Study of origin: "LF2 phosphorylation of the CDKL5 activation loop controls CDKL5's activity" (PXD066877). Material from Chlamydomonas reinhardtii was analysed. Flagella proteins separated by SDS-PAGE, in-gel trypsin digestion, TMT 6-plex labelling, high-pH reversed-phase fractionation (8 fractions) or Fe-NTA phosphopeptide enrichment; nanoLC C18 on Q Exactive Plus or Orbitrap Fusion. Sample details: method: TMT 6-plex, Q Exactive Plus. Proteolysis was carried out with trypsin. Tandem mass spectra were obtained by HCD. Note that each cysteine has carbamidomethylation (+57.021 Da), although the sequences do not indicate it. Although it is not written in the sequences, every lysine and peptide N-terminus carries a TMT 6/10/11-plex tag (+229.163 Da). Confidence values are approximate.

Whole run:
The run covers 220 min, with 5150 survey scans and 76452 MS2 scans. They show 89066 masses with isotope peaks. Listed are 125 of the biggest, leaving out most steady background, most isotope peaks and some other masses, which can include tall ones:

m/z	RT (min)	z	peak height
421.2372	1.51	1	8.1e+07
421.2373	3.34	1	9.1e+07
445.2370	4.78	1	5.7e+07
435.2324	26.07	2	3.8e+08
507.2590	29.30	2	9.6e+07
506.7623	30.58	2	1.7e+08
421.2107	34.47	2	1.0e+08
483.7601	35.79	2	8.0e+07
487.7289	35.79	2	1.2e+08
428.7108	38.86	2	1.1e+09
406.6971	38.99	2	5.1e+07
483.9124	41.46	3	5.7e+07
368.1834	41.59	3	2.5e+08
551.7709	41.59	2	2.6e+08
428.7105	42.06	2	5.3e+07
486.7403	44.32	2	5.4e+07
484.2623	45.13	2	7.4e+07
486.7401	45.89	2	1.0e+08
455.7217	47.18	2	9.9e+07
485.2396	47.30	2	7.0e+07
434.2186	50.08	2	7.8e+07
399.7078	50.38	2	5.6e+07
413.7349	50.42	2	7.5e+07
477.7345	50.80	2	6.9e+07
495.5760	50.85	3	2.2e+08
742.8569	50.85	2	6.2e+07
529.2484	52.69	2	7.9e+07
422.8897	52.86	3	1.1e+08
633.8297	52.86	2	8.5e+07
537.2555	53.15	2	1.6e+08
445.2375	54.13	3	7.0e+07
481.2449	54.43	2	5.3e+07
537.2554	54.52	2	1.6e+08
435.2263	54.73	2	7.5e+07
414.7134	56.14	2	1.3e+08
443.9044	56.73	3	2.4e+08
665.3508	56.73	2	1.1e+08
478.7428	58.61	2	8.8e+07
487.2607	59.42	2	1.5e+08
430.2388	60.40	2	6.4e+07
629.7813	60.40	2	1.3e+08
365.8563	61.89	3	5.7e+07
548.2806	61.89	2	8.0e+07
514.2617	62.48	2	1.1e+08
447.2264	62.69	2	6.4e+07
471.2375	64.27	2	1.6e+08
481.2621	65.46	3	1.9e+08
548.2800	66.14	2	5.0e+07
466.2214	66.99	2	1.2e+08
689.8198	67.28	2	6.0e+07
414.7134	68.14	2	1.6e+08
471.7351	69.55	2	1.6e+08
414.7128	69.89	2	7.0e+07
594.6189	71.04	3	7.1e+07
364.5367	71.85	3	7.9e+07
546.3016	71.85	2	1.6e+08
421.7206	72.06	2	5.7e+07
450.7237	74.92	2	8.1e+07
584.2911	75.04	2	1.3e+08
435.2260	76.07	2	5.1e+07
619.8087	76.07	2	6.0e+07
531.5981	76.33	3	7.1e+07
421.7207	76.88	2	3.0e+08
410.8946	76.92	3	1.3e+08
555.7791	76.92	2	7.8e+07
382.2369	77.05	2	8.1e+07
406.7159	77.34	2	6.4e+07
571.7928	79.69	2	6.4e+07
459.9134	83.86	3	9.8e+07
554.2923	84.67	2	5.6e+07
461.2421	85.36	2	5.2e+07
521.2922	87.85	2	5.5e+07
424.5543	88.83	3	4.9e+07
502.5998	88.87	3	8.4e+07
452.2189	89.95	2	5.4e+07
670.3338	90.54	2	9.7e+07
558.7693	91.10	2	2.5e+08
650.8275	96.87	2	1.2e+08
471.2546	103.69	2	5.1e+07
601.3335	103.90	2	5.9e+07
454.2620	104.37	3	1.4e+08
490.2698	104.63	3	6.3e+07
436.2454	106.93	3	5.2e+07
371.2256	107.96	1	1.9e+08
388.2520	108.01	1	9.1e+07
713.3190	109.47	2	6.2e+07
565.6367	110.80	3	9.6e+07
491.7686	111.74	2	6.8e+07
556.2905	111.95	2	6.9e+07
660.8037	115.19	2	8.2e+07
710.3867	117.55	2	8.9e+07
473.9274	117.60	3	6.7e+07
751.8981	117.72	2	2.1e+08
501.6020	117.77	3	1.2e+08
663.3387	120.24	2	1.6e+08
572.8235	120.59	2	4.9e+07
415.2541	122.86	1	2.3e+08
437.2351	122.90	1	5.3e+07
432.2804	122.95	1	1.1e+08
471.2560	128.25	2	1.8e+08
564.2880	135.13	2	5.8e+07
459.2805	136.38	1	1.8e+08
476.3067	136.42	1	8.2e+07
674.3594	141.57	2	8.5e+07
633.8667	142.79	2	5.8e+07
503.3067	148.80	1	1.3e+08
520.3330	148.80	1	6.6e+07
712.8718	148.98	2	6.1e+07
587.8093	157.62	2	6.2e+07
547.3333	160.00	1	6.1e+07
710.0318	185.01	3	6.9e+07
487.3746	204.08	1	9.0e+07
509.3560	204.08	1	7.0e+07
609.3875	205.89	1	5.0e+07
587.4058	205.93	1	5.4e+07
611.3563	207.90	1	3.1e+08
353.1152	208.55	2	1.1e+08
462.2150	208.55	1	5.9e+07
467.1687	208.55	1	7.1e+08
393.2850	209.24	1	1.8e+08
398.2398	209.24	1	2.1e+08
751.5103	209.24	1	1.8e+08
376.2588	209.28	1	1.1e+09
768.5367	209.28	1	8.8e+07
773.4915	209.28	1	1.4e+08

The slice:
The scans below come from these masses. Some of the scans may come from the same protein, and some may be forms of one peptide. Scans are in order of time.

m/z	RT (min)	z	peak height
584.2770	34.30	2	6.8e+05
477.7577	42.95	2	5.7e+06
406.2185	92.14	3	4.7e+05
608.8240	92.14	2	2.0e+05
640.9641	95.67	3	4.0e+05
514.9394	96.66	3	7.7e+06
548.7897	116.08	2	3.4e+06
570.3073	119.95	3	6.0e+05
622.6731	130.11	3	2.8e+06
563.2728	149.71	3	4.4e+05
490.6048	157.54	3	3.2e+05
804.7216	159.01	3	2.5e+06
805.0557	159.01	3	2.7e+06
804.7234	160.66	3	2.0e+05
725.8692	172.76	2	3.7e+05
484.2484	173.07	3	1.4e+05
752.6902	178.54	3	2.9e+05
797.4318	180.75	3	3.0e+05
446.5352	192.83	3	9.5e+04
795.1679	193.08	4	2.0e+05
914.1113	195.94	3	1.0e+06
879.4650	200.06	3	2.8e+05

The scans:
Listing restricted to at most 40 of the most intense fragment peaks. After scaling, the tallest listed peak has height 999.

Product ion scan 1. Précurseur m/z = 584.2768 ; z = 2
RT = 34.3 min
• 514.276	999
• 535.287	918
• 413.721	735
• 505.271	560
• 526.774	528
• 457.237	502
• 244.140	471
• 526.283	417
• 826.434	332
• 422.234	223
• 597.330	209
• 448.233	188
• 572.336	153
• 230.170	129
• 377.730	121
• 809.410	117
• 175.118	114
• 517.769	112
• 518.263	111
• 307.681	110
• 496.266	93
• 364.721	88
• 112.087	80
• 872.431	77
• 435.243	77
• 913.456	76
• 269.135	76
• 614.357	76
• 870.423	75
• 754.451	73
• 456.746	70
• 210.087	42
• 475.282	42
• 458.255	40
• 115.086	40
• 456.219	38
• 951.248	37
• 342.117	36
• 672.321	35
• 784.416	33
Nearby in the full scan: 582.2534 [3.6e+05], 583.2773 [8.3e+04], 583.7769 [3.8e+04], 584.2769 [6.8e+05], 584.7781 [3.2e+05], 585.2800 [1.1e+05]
Proposed peptides:
- GGGGRPDS(ph)R: 99%
From: Methionine synthase reductase (CHLRE_16g683550v5, A0A2K3CUX5)
Fragment annotation: 535.287 (p-H3PO4++); 413.721 (b(7)++); 244.140 (y(2)-H3PO4); 826.434 (b(7)); 597.330 (b(5)-NH3); 448.233 (b(8)-H3PO4++); 230.170 (intact tag); 809.410 (b(7)-NH3); 175.118 (y(1)); 307.681 (b(5)++); 112.087 (imm(R-NH3)); 614.357 (b(5)); 458.255 (b(4)); 456.219 (y(4)-H3PO4); 342.117 (y(2))

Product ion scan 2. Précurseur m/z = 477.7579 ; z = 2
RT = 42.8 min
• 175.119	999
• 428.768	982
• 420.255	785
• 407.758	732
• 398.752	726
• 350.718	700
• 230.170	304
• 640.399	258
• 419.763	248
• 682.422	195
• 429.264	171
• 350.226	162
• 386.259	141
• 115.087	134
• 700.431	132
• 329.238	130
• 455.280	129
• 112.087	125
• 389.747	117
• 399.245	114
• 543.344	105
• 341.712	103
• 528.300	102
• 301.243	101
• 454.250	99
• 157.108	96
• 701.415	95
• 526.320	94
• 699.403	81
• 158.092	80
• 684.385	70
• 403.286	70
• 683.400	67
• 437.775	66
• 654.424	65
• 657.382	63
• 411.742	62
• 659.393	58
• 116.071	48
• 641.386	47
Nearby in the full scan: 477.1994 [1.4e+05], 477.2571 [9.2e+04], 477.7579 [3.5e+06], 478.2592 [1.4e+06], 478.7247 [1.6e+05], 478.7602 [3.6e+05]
Proposed peptides: none found

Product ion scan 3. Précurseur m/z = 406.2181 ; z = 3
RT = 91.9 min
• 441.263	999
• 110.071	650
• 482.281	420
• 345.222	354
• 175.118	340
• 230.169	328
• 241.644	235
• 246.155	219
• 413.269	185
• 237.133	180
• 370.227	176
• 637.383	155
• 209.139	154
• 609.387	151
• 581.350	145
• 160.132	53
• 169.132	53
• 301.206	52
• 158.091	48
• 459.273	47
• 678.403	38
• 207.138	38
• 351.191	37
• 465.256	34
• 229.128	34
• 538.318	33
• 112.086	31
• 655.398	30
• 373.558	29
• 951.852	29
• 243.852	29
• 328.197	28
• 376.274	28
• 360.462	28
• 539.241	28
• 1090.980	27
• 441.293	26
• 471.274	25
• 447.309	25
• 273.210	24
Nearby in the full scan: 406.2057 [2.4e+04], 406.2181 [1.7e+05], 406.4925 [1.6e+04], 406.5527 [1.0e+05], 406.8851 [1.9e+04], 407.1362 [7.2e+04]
Proposed peptides:
- AS(ph)APVHVAR: 99%
From: Uncharacterized protein (CHLRE_03g179941v5, A8IDG9)
Fragment annotation: 441.263 (b(3)-H3PO4); 110.071 (imm(H)); 482.281 (y(4)); 345.222 (y(3)); 175.118 (y(1)); 230.169 (intact tag); 241.644 (y(4)++); 246.155 (y(2)); 237.133 (int VH); 370.227 (b(2)-H3PO4); 637.383 (b(5)-H3PO4); 209.139 (int VH-CO); 581.350 (y(5)); 301.206 (b(1)); 158.091 (y(1)-NH3); 678.403 (y(6)); 465.256 (y(4)-NH3); 229.128 (y(2)-NH3); 538.318 (b(4)-H3PO4); 112.086 (imm(R-NH3)); 373.558 (p-H3PO4+++); 328.197 (y(3)-NH3); 539.241 (b(3)); 273.210 (a(1))

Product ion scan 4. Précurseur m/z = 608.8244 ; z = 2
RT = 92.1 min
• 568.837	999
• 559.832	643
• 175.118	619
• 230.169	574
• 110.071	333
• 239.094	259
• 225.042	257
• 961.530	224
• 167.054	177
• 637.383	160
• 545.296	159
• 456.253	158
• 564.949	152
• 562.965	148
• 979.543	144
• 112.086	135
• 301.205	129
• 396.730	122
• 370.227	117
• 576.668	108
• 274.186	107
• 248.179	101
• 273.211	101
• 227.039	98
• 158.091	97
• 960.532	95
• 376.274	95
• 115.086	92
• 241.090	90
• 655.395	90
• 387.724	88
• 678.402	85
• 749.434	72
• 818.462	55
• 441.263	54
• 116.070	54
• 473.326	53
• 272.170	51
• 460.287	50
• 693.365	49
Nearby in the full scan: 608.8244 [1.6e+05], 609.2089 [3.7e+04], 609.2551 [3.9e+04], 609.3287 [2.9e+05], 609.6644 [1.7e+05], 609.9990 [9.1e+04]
The same neutral mass as scan 3, at another charge and at about the same time. Recurring here: that scan's b(1), y(1) and y(6).
Proposed peptides:
- AS(ph)APVHVAR: 99%
From: Uncharacterized protein (CHLRE_03g179941v5, A8IDG9)
Fragment annotation: 559.832 (p-H3PO4++); 175.118 (y(1)); 230.169 (intact tag); 110.071 (imm(H)); 637.383 (b(5)-H3PO4); 112.086 (imm(R-NH3)); 301.205 (b(1)); 370.227 (b(2)-H3PO4); 273.211 (a(1)); 158.091 (y(1)-NH3); 387.724 (b(6)-H3PO4++); 678.402 (y(6)); 749.434 (y(7)); 818.462 (y(8)-H3PO4); 441.263 (b(3)-H3PO4)

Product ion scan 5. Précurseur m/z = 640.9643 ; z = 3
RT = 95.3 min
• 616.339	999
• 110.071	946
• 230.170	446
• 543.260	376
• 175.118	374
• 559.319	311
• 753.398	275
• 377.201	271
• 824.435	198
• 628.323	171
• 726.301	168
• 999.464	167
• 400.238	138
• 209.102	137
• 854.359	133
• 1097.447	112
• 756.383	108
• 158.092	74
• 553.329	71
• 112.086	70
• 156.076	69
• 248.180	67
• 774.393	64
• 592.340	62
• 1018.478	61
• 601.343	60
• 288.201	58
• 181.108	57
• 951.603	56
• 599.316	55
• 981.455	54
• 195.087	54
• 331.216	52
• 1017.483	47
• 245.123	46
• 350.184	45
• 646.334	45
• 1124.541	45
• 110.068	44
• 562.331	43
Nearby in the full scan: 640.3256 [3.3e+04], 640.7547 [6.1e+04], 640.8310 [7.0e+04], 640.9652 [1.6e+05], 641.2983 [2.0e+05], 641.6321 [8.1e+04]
Proposed peptides:
- TS(ph)GGGGAGAGDAHGPSLSR: 95%
From: Uncharacterized protein (CHLRE_03g179941v5, A8IDG9)
Fragment annotation: 616.339 (y(6)); 110.071 (imm(H)); 230.170 (intact tag); 175.118 (y(1)); 559.319 (y(5)); 753.398 (y(7)); 377.201 (y(7)++); 824.435 (y(8)); 628.323 (b(6)-H3PO4); 726.301 (b(6)); 999.464 (b(11)-H3PO4); 400.238 (b(2)-H3PO4); 209.102 (int AH); 854.359 (b(8)); 1097.447 (b(11)); 756.383 (b(8)-H3PO4); 158.092 (y(1)-NH3); 112.086 (imm(R-NH3)); 181.108 (int AH-CO); 599.316 (y(6)-NH3); 195.087 (int HG); 331.216 (b(1)); 245.123 (y(2)-NH3); 1124.541 (y(12))

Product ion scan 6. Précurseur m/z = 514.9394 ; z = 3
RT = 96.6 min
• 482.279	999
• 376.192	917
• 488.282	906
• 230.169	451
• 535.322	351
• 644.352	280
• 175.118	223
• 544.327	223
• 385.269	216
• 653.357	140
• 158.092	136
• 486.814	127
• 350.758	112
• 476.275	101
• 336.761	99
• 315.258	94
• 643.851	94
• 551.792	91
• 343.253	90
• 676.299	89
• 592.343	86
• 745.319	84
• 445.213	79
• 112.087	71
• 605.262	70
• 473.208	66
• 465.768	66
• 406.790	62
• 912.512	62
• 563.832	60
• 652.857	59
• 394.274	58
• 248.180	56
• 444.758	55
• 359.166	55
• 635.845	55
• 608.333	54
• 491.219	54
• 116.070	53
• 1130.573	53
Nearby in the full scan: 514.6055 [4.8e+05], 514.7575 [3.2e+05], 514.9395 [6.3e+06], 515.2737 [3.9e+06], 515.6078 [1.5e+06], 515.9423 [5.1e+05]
Proposed peptides: unknown

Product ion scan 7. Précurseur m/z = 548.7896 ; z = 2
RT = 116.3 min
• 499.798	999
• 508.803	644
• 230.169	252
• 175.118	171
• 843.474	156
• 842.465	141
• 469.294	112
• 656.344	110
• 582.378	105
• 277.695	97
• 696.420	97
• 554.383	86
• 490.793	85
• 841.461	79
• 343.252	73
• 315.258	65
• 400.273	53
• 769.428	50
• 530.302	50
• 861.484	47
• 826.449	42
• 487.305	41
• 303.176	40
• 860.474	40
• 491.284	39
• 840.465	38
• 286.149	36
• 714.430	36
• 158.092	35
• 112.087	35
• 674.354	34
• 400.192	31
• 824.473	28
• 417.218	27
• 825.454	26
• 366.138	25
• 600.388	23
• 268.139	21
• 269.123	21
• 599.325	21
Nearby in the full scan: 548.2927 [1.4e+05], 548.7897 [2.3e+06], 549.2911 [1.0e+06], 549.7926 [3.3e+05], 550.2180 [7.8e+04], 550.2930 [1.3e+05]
Proposed peptides:
- IGS(ph)INQR: 98%
From: non-specific serine/threonine protein kinase (CHLRE_16g661100v5, A0A2K3CTL5)
Fragment annotation: 499.798 (p-H3PO4++); 230.169 (intact tag); 175.118 (y(1)); 469.294 (b(3)-H3PO4); 656.344 (y(6)-H3PO4); 582.378 (b(4)-H3PO4); 696.420 (b(5)-H3PO4); 343.252 (b(1)); 315.258 (a(1)); 400.273 (b(2)); 530.302 (y(4)); 303.176 (y(2)); 286.149 (y(2)-NH3); 158.092 (y(1)-NH3); 112.087 (imm(R-NH3)); 400.192 (y(3)-NH3); 824.473 (b(6)-H3PO4); 417.218 (y(3)); 599.325 (y(5)-H3PO4)

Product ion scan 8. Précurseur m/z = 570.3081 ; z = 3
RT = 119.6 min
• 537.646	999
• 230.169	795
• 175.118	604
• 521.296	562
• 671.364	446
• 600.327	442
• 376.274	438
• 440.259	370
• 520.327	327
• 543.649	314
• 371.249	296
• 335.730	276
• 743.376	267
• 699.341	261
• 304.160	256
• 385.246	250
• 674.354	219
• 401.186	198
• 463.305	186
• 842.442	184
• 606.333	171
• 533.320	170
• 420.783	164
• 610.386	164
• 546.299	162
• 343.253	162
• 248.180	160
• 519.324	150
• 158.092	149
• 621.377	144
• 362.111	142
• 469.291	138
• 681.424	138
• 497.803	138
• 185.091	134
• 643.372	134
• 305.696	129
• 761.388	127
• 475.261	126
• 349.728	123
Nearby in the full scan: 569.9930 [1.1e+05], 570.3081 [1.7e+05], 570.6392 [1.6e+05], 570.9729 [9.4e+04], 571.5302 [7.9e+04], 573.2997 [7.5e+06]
Proposed peptides:
- RLQAAVS(ph)GAAAQTR: 95%
From: Uncharacterized protein (CHLRE_10g460100v5, A0A2K3DBU0)
Fragment annotation: 537.646 (p-H3PO4+++); 230.169 (intact tag); 175.118 (y(1)); 743.376 (y(8)-H3PO4); 385.246 (b(5)++); 674.354 (y(7)); 842.442 (y(9)-H3PO4); 533.320 (b(9)-H3PO4++); 610.386 (b(3)-NH3); 546.299 (y(5)); 158.092 (y(1)-NH3); 469.291 (b(7)-H3PO4++); 681.424 (b(4)-NH3); 497.803 (b(8)-H3PO4++); 305.696 (b(3)-NH3++); 475.261 (y(4)); 349.728 (b(4)++)
Likely co-fragmented peptide: GAQNALTTTTGSK, charge 3, m/z 569.99; its peaks: 376.274 (y(1)); 463.305 (y(2)); 520.327 (y(3)); 600.327 (b(4)); 621.377 (y(4)); 671.364 (b(5))

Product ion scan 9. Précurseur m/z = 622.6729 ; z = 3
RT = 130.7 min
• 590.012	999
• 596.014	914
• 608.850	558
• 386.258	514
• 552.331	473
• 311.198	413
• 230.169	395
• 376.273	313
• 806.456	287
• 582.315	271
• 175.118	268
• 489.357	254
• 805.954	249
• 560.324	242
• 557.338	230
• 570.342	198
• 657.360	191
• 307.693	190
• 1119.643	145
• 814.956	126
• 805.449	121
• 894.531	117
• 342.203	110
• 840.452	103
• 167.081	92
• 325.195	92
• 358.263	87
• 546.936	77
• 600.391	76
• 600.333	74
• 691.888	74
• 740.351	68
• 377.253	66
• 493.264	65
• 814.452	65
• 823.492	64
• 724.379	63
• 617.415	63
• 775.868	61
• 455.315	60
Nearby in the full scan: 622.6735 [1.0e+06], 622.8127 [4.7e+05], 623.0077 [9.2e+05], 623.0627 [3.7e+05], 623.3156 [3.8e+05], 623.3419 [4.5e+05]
Proposed peptides: not identified

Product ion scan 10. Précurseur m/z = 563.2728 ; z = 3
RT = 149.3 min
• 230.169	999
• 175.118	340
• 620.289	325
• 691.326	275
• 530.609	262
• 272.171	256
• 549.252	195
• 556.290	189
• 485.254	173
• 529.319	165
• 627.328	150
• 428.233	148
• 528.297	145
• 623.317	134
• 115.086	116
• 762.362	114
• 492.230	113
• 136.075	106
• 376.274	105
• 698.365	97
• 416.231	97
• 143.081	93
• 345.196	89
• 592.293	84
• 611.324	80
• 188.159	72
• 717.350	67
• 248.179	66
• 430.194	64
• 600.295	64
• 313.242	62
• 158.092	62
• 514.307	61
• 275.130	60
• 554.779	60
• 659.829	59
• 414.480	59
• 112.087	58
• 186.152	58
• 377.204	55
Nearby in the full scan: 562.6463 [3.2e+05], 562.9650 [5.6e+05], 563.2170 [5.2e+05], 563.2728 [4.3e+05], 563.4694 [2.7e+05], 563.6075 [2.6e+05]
Proposed peptides: unassigned

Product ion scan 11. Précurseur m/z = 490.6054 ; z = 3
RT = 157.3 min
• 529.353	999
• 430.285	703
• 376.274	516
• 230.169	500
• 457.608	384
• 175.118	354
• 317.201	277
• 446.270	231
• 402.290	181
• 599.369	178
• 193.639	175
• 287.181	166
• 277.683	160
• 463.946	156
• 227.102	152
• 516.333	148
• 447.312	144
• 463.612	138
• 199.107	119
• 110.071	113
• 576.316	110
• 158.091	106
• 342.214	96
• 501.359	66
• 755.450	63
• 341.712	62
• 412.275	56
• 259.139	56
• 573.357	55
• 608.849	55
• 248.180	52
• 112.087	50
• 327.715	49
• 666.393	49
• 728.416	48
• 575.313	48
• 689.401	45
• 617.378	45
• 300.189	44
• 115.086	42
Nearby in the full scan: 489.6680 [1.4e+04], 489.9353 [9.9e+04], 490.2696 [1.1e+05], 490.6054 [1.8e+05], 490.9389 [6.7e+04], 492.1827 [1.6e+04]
Proposed peptides:
- SLVPETS(ph)AK: 80%
- SLVPET(ph)SAK: 10%
Positional isomers that this scan does not fully resolve.
From: Methionine synthase reductase (CHLRE_16g683550v5, A0A2K3CUX5)
Fragment annotation (best match): 529.353 (b(3)); 430.285 (b(2)); 376.274 (y(1)); 230.169 (intact tag); 317.201 (b(1)); 402.290 (a(2)); 227.102 (int PE); 516.333 (y(3)-H3PO4); 447.312 (y(2)); 199.107 (int PE-CO); 501.359 (a(3)); 755.450 (b(5)); 412.275 (b(2)-H2O); 617.378 (y(4)-H3PO4)

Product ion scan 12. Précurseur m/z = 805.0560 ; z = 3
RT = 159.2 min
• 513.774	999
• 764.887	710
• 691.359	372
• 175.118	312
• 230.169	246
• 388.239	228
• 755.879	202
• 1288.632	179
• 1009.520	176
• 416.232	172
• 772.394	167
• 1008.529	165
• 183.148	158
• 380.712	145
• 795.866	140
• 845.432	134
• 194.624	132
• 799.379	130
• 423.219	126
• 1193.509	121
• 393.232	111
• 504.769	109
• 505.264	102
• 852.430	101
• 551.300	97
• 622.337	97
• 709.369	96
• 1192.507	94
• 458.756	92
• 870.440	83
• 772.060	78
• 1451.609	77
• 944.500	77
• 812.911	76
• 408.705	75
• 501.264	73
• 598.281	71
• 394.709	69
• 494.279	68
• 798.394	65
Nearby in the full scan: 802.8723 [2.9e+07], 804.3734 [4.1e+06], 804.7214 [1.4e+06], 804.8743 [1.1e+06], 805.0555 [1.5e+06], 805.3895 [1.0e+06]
Proposed peptides:
- YTGAS(ph)PGVGATDPLGAANDGRR picked at isotope +1: 99%
From: non-specific serine/threonine protein kinase (CHLRE_16g661100v5, A0A2K3CTL5)
Fragment annotation: 513.774 (y(10)++); 691.359 (b(5)-H3PO4); 175.118 (y(1)); 230.169 (intact tag); 388.239 (y(3)); 1288.632 (b(12)-H3PO4); 1009.520 (y(10)-NH3); 772.394 (p-H3PO4+++ isotope); 1008.529 (y(10)-H2O); 845.432 (b(7)-H3PO4); 194.624 (y(3)++); 799.379 (y(8)-NH3); 393.232 (b(1)); 504.769 (y(10)-H2O++); 505.264 (y(10)-NH3++); 551.300 (b(3)); 622.337 (b(4)); 772.060 (p-H3PO4+++); 944.500 (b(8)-H3PO4); 408.705 (y(8)++); 494.279 (b(2)); 798.394 (y(8)-H2O)

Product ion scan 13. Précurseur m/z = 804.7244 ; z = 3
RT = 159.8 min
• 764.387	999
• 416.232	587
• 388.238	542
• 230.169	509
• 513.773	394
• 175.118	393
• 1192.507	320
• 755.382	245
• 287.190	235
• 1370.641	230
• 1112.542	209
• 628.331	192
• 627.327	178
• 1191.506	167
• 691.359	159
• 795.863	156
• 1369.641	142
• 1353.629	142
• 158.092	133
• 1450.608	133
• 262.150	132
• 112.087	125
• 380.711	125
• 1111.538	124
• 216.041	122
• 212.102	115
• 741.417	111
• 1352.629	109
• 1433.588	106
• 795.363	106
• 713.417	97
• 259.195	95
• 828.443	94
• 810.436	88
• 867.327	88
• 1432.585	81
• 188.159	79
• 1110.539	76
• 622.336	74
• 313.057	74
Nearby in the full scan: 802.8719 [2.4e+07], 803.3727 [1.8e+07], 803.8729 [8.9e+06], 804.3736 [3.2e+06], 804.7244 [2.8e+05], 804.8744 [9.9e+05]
Proposed peptides:
- YTGAS(ph)PGVGATDPLGAANDGRR: 60%
From: non-specific serine/threonine protein kinase (CHLRE_16g661100v5, A0A2K3CTL5), if the peptide is right
Fragment annotation: 388.238 (y(3)); 230.169 (intact tag); 513.773 (y(10)++); 175.118 (y(1)); 755.382 (y(16)-NH3++); 691.359 (b(5)-H3PO4); 1353.629 (y(14)-NH3); 158.092 (y(1)-NH3); 112.087 (imm(R-NH3)); 1110.539 (b(21)-H2O++); 622.336 (b(4))

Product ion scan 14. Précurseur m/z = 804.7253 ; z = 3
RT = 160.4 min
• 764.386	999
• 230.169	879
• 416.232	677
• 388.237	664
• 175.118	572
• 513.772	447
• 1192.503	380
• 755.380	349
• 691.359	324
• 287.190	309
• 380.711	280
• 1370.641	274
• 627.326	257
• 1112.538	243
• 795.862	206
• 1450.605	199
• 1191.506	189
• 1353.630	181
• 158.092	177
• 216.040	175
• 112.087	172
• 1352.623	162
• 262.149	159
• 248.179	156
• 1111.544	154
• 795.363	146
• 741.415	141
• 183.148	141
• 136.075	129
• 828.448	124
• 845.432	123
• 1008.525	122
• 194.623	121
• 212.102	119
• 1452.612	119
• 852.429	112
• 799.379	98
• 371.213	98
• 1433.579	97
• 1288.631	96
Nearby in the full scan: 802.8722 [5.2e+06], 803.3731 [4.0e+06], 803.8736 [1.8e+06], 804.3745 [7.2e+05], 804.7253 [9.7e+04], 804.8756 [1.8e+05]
Proposed peptides:
- YTGAS(ph)PGVGATDPLGAANDGRR: 50%
- YT(ph)GASPGVGATDPLGAANDGRR: 10%
Positional isomers that this scan does not fully resolve.
From: non-specific serine/threonine protein kinase (CHLRE_16g661100v5, A0A2K3CTL5), if the peptide is right
Fragment annotation (best match): 230.169 (intact tag); 388.237 (y(3)); 175.118 (y(1)); 513.772 (y(10)++); 755.380 (y(16)-NH3++); 691.359 (b(5)-H3PO4); 1353.630 (y(14)-NH3); 158.092 (y(1)-NH3); 112.087 (imm(R-NH3)); 136.075 (imm(Y)); 845.432 (b(7)-H3PO4); 1008.525 (y(10)-H2O); 194.623 (y(3)++); 799.379 (y(8)-NH3); 371.213 (y(3)-NH3); 1288.631 (b(12)-H3PO4)

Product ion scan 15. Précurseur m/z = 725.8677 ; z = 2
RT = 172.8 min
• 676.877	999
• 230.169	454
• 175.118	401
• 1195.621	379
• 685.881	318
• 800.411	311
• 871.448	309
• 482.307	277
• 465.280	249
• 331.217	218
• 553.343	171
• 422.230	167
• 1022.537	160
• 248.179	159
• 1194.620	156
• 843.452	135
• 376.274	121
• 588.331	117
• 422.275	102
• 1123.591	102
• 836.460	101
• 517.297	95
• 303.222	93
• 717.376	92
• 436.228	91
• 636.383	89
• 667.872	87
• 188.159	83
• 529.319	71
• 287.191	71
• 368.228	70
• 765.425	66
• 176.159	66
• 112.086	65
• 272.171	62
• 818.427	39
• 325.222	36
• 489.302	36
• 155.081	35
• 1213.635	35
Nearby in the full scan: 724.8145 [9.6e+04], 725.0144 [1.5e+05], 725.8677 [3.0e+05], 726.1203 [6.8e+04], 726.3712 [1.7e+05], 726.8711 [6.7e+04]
Proposed peptides:
- TWAET(ph)APPLR: 99%
From: non-specific serine/threonine protein kinase (CHLRE_16g661100v5, A0A2K3CTL5)
Fragment annotation: 676.877 (p-H3PO4++); 230.169 (intact tag); 175.118 (y(1)); 800.411 (b(5)-H3PO4); 871.448 (b(6)-H3PO4); 482.307 (y(4)); 465.280 (y(4)-NH3); 331.217 (b(1)); 553.343 (y(5)); 1022.537 (y(9)-H3PO4); 588.331 (b(3)); 836.460 (y(8)-H3PO4); 517.297 (b(2)); 303.222 (a(1)); 717.376 (b(4)); 636.383 (y(6)-H3PO4); 368.228 (y(3)-NH3); 765.425 (y(7)-H3PO4); 112.086 (imm(R-NH3)); 489.302 (a(2))

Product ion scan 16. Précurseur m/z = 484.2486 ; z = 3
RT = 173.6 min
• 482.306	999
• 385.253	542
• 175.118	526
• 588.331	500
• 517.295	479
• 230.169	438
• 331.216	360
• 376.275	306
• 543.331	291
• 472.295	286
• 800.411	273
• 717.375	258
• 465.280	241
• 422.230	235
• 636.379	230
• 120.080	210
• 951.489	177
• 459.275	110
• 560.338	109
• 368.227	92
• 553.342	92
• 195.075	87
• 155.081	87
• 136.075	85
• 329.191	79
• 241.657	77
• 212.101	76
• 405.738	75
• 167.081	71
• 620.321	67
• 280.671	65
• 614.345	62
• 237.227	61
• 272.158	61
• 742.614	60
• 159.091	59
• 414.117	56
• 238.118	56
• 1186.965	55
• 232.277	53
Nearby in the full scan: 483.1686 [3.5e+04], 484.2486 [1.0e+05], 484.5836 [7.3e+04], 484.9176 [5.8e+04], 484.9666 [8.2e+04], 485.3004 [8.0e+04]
Same neutral mass as scan 15, at another charge. Recurring here: that scan's b(1), b(2), b(3), b(4), y(1), y(4) and y(5).
Proposed peptides:
- TWAET(ph)APPLR: 99%
From: non-specific serine/threonine protein kinase (CHLRE_16g661100v5, A0A2K3CTL5)
Fragment annotation: 482.306 (y(4)); 385.253 (y(3)); 175.118 (y(1)); 588.331 (b(3)); 517.295 (b(2)); 230.169 (intact tag); 331.216 (b(1)); 800.411 (b(5)-H3PO4); 717.375 (b(4)); 465.280 (y(4)-NH3); 636.379 (y(6)-H3PO4); 560.338 (a(3)); 368.227 (y(3)-NH3); 553.342 (y(5)); 241.657 (y(4)++); 159.091 (imm(W))

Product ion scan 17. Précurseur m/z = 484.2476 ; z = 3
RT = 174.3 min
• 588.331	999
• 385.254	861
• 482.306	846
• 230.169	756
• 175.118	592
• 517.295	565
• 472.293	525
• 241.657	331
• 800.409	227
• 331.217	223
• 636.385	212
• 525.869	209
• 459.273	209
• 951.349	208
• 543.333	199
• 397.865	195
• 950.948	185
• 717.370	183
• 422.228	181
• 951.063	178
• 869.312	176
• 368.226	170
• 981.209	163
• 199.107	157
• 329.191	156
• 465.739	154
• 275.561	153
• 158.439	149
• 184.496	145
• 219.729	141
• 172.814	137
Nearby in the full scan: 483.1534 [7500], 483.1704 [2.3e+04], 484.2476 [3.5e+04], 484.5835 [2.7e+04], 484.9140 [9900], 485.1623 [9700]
The same neutral mass as scan 15, in a different charge state. Recurring here: that scan's b(1), b(2), b(3), b(4), y(1) and y(4).
Proposed peptides:
- TWAET(ph)APPLR: 99%
From: non-specific serine/threonine protein kinase (CHLRE_16g661100v5, A0A2K3CTL5)
Fragment annotation: 588.331 (b(3)); 385.254 (y(3)); 482.306 (y(4)); 230.169 (intact tag); 175.118 (y(1)); 517.295 (b(2)); 241.657 (y(4)++); 800.409 (b(5)-H3PO4); 331.217 (b(1)); 636.385 (y(6)-H3PO4); 717.370 (b(4)); 368.226 (y(3)-NH3)

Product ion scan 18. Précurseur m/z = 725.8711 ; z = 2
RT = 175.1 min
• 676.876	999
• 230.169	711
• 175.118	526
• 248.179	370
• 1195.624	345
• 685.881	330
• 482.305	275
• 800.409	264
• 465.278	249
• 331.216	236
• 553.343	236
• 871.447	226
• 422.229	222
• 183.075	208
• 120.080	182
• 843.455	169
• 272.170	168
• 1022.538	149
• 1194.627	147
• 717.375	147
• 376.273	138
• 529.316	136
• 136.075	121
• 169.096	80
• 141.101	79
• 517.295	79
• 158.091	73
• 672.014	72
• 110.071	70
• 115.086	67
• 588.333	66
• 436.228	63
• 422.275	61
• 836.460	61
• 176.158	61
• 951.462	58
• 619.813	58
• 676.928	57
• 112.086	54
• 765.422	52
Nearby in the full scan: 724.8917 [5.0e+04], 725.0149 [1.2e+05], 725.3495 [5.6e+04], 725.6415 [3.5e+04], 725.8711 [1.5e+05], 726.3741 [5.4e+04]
The same neutral mass as scan 16, at another charge, but 2 min later. Recurring here: scan 16's b(1), b(2), b(3), b(4), y(1), y(4) and y(5).
Proposed peptides:
- TWAET(ph)APPLR: 99%
From: non-specific serine/threonine protein kinase (CHLRE_16g661100v5, A0A2K3CTL5)
Fragment annotation: 676.876 (p-H3PO4++); 230.169 (intact tag); 175.118 (y(1)); 482.305 (y(4)); 800.409 (b(5)-H3PO4); 465.278 (y(4)-NH3); 331.216 (b(1)); 553.343 (y(5)); 871.447 (b(6)-H3PO4); 1022.538 (y(9)-H3PO4); 717.375 (b(4)); 169.096 (int AP); 141.101 (int AP-CO); 517.295 (b(2)); 158.091 (y(1)-NH3); 588.333 (b(3)); 836.460 (y(8)-H3PO4); 112.086 (imm(R-NH3)); 765.422 (y(7)-H3PO4)

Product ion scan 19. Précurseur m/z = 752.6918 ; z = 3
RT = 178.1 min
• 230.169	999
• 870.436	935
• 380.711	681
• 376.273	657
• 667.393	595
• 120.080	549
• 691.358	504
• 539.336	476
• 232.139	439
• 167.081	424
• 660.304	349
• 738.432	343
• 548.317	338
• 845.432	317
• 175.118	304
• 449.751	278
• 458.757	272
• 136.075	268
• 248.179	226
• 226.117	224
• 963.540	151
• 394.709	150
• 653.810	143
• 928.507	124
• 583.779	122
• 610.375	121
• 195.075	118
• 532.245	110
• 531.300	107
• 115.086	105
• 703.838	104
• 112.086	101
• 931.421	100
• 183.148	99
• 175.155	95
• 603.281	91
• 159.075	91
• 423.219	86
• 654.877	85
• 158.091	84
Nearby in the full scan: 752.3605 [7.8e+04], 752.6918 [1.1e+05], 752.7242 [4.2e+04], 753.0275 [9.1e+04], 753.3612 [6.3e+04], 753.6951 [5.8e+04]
Proposed peptides:
- YTGAS(ph)PGVGATDPLGAANDGR: 85%
From: non-specific serine/threonine protein kinase (CHLRE_16g661100v5, A0A2K3CTL5)
Fragment annotation: 230.169 (intact tag); 870.436 (y(9)); 691.358 (b(5)-H3PO4); 232.139 (y(2)); 660.304 (y(7)); 845.432 (b(7)-H3PO4); 175.118 (y(1)); 136.075 (imm(Y)); 532.245 (y(5)); 112.086 (imm(R-NH3)); 603.281 (y(6)); 158.091 (y(1)-NH3)

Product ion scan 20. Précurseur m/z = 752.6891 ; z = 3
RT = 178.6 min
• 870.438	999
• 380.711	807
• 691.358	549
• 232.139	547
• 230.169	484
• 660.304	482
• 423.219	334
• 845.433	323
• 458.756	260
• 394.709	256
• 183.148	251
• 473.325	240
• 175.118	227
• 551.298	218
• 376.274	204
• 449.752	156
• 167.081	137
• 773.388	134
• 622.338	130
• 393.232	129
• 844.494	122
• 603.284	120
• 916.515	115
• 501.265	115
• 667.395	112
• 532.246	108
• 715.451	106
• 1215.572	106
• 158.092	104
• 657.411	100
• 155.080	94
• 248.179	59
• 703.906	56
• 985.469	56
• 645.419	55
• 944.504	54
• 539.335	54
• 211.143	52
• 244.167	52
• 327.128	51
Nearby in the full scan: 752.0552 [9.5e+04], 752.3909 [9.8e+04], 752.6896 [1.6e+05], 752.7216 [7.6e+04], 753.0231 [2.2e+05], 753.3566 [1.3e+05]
The same precursor as scan 19. The peaks in common include scan 19's y(1), y(2), y(5), y(6), y(7) and y(9).
Proposed peptides:
- YTGAS(ph)PGVGATDPLGAANDGR: 99%
From: non-specific serine/threonine protein kinase (CHLRE_16g661100v5, A0A2K3CTL5)
Fragment annotation: 870.438 (y(9)); 691.358 (b(5)-H3PO4); 232.139 (y(2)); 230.169 (intact tag); 660.304 (y(7)); 845.433 (b(7)-H3PO4); 183.148 (int PL-CO); 175.118 (y(1)); 551.298 (b(3)); 773.388 (y(8)); 622.338 (b(4)); 393.232 (b(1)); 603.284 (y(6)); 532.246 (y(5)); 158.092 (y(1)-NH3); 155.080 (int PG); 985.469 (y(10)); 944.504 (b(8)-H3PO4); 211.143 (int PL)

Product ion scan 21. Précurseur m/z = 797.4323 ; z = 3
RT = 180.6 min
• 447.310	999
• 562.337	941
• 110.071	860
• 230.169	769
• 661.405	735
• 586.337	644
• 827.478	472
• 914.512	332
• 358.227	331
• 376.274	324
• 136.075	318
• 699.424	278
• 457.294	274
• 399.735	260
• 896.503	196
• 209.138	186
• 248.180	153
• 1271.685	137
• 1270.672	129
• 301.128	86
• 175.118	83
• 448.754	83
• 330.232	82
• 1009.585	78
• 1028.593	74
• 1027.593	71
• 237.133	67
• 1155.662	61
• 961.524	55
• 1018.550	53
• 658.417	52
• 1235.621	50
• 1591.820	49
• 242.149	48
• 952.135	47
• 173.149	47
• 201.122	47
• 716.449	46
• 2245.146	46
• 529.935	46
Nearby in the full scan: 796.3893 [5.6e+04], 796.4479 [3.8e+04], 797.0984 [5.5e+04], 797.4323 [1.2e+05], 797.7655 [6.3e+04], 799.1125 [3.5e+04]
Proposed peptides: no reliable match
A peptide near this m/z would explain some peaks: QVELQSLQDTGYHVDAK, charge 3, m/z 797.10; its peaks: 376.274 (y(1)); 447.310 (y(2)); 457.294 (b(2)); 562.337 (y(3)); 586.337 (b(3)); 661.405 (y(4)); 699.424 (b(4)); 827.478 (b(5)); 914.512 (b(6)); 961.524 (y(6)); 1018.550 (y(7)); 1027.593 (b(7)); 1155.662 (b(8)); 1591.820 (b(12))

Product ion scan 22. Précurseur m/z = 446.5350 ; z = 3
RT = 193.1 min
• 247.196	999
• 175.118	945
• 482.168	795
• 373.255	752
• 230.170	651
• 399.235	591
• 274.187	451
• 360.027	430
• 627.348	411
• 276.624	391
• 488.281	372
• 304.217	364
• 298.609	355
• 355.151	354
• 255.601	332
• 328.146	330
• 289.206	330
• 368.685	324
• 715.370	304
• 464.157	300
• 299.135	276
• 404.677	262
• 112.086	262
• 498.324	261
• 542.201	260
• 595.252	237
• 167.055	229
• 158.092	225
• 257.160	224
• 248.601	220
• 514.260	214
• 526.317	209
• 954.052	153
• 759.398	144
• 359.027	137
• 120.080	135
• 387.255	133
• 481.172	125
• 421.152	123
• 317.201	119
Proposed peptides: unidentified

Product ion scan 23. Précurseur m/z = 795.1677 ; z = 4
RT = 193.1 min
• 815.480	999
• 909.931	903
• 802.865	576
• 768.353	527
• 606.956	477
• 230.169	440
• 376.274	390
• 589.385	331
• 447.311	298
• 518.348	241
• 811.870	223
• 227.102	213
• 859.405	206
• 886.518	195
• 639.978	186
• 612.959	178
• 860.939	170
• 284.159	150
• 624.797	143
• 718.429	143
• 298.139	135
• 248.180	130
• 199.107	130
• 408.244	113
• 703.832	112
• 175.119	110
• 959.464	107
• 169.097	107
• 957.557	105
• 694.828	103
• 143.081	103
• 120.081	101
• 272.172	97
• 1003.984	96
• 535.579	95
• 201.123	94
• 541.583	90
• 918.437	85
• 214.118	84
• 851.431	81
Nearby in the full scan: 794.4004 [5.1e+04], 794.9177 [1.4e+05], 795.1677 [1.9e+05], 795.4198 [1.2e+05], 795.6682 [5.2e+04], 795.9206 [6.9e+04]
Proposed peptides:
- LRS(ph)GQPNADSAESLTVAAAAAAPEAAAK picked at isotope +1: 95%
From: Methionine synthase reductase (CHLRE_16g683550v5, A0A2K3CUX5)
Fragment annotation: 815.480 (y(6)); 909.931 (b(15)-H2O++); 802.865 (b(13)-H2O++); 768.353 (b(12)++); 230.169 (intact tag); 376.274 (y(1)); 589.385 (y(4)); 447.311 (y(2)); 518.348 (y(3)); 811.870 (b(13)++); 227.102 (int PE); 859.405 (b(14)-H2O++); 886.518 (y(7)); 624.797 (b(9)++); 718.429 (y(5)); 298.139 (int APE); 199.107 (int PE-CO); 408.244 (y(6)++); 703.832 (b(11)++); 959.464 (b(16)-H2O++); 169.097 (int AP); 957.557 (y(8)); 694.828 (b(11)-H2O++); 143.081 (int AA); 1003.984 (b(17)++); 201.123 (int SL); 214.118 (int AAA); 851.431 (b(5))

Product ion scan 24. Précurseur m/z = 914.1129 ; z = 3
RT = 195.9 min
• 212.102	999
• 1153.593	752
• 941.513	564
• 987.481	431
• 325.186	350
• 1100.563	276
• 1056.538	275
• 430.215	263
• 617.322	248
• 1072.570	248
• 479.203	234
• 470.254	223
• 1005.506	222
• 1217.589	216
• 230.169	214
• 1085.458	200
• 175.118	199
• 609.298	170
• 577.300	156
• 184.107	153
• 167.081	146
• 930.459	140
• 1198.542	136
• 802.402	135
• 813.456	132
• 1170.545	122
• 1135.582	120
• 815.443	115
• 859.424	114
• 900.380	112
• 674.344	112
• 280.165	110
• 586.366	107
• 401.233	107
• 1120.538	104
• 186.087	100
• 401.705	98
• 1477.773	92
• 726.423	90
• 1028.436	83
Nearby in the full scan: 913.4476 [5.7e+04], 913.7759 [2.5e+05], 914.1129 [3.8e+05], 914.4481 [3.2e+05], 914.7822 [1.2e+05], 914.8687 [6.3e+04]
Proposed peptides:
- GNS(ph)FGQGAGLPNLPN(deam)GASGM(ox)GLLQR picked at isotope +1: 90%
From: non-specific serine/threonine protein kinase (CHLRE_16g661100v5, A0A2K3CTL5)
Fragment annotation: 1153.593 (y(12)-CH4SO); 941.513 (y(10)-CH4SO); 987.481 (b(9)-H3PO4); 325.186 (int LPN); 1100.563 (b(10)-H3PO4); 1056.538 (y(11)-CH4SO); 617.322 (b(4)-H3PO4); 470.254 (b(3)-H3PO4); 1005.506 (y(10)); 1217.589 (y(12)); 230.169 (intact tag); 1085.458 (b(9)); 175.118 (y(1)); 609.298 (y(12)++); 577.300 (y(12)-CH4SO++); 930.459 (b(8)-H3PO4); 1198.542 (b(10)); 802.402 (b(6)-H3PO4); 813.456 (y(8)-CH4SO); 1170.545 (a(10)); 859.424 (b(7)-H3PO4); 900.380 (b(6)); 674.344 (b(5)-H3PO4); 586.366 (y(5)); 401.233 (b(2)); 1120.538 (y(11)); 186.087 (int GAG); 1477.773 (y(15)-CH4SO); 726.423 (y(7)-CH4SO); 1028.436 (b(8))

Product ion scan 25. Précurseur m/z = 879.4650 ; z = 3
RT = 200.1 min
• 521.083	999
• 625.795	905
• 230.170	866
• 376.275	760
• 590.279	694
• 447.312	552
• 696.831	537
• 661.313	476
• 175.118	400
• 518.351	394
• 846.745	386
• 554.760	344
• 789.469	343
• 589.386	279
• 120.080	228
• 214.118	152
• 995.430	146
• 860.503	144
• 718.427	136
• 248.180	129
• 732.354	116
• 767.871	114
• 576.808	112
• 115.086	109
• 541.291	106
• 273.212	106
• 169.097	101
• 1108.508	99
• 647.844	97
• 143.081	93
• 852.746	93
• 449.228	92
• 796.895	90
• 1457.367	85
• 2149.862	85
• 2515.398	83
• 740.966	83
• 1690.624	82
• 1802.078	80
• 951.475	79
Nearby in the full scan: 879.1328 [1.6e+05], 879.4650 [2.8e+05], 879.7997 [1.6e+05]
Proposed peptides:
- VGPS(ph)ESEIAAAAAAAAVAAEAAAK picked at isotope +1: 60%
- VGPSES(ph)EIAAAAAAAAVAAEAAAK picked at isotope +1: 30%
Positional isomers that this scan does not fully resolve.
From: Methionine synthase reductase (CHLRE_16g683550v5, A0A2K3CUX5)
Fragment annotation (best match): 230.170 (intact tag); 376.275 (y(1)); 447.312 (y(2)); 518.351 (y(3)); 789.469 (y(6)); 589.386 (y(4)); 214.118 (int AAA); 995.430 (b(7)); 860.503 (y(7)); 718.427 (y(5)); 1108.508 (b(8))

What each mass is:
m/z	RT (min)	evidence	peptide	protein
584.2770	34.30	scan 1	GGGGRPDS(ph)R	Methionine synthase reductase (A0A2K3CUX5)
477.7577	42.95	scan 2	unlabelled	-
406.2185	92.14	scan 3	AS(ph)APVHVAR	Uncharacterized protein (A8IDG9)
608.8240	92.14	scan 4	AS(ph)APVHVAR	Uncharacterized protein (A8IDG9)
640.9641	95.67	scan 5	TS(ph)GGGGAGAGDAHGPSLSR	Uncharacterized protein (A8IDG9)
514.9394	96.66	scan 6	unlabelled	-
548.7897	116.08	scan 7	IGS(ph)INQR	non-specific serine/threonine protein kinase (A0A2K3CTL5)
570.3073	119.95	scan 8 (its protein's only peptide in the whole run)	RLQAAVS(ph)GAAAQTR	Uncharacterized protein (A0A2K3DBU0) (rests on one peptide)
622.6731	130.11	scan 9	unlabelled	-
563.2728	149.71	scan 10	unlabelled	-
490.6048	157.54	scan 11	SLVPETS(ph)AK (site uncertain)	Methionine synthase reductase (A0A2K3CUX5)
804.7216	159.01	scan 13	YTGAS(ph)PGVGATDPLGAANDGRR (uncertain)	non-specific serine/threonine protein kinase (A0A2K3CTL5), if the peptide is right
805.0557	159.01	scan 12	YTGAS(ph)PGVGATDPLGAANDGRR picked at isotope +1	non-specific serine/threonine protein kinase (A0A2K3CTL5)
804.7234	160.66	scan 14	YTGAS(ph)PGVGATDPLGAANDGRR (only a guess)	non-specific serine/threonine protein kinase (A0A2K3CTL5), if the peptide is right
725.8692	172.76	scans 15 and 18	TWAET(ph)APPLR	non-specific serine/threonine protein kinase (A0A2K3CTL5)
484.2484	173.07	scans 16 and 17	TWAET(ph)APPLR	non-specific serine/threonine protein kinase (A0A2K3CTL5)
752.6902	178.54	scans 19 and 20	YTGAS(ph)PGVGATDPLGAANDGR	non-specific serine/threonine protein kinase (A0A2K3CTL5)
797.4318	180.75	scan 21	unlabelled	-
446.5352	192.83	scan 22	unlabelled	-
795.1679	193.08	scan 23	LRS(ph)GQPNADSAESLTVAAAAAAPEAAAK picked at isotope +1	Methionine synthase reductase (A0A2K3CUX5)
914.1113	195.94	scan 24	GNS(ph)FGQGAGLPNLPN(deam)GASGM(ox)GLLQR picked at isotope +1	non-specific serine/threonine protein kinase (A0A2K3CTL5)
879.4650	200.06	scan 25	VGPS(ph)ESEIAAAAAAAAVAAEAAAK picked at isotope +1 (site uncertain)	Methionine synthase reductase (A0A2K3CUX5)

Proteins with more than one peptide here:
- Scans 1, 11, 23 and 25: 4 peptides of Methionine synthase reductase (CHLRE_16g683550v5, A0A2K3CUX5). These scans cover residues 645-653, 678-705, 904-927 and 1206-1214 of its 1772 residues.
- Scans 3, 4 and 5: 2 peptides of Uncharacterized protein (CHLRE_03g179941v5, A8IDG9). These scans cover residues 41-68 of its 223 residues.
- Scans 7, 12, 15, 16, 17, 18, 19, 20 and 24: 5 peptides of non-specific serine/threonine protein kinase (CHLRE_16g661100v5, A0A2K3CTL5). These scans cover residues 329-338, 387-411, 488-509 and 521-527 of its 585 residues. Scans 13 and 14 may belong here too.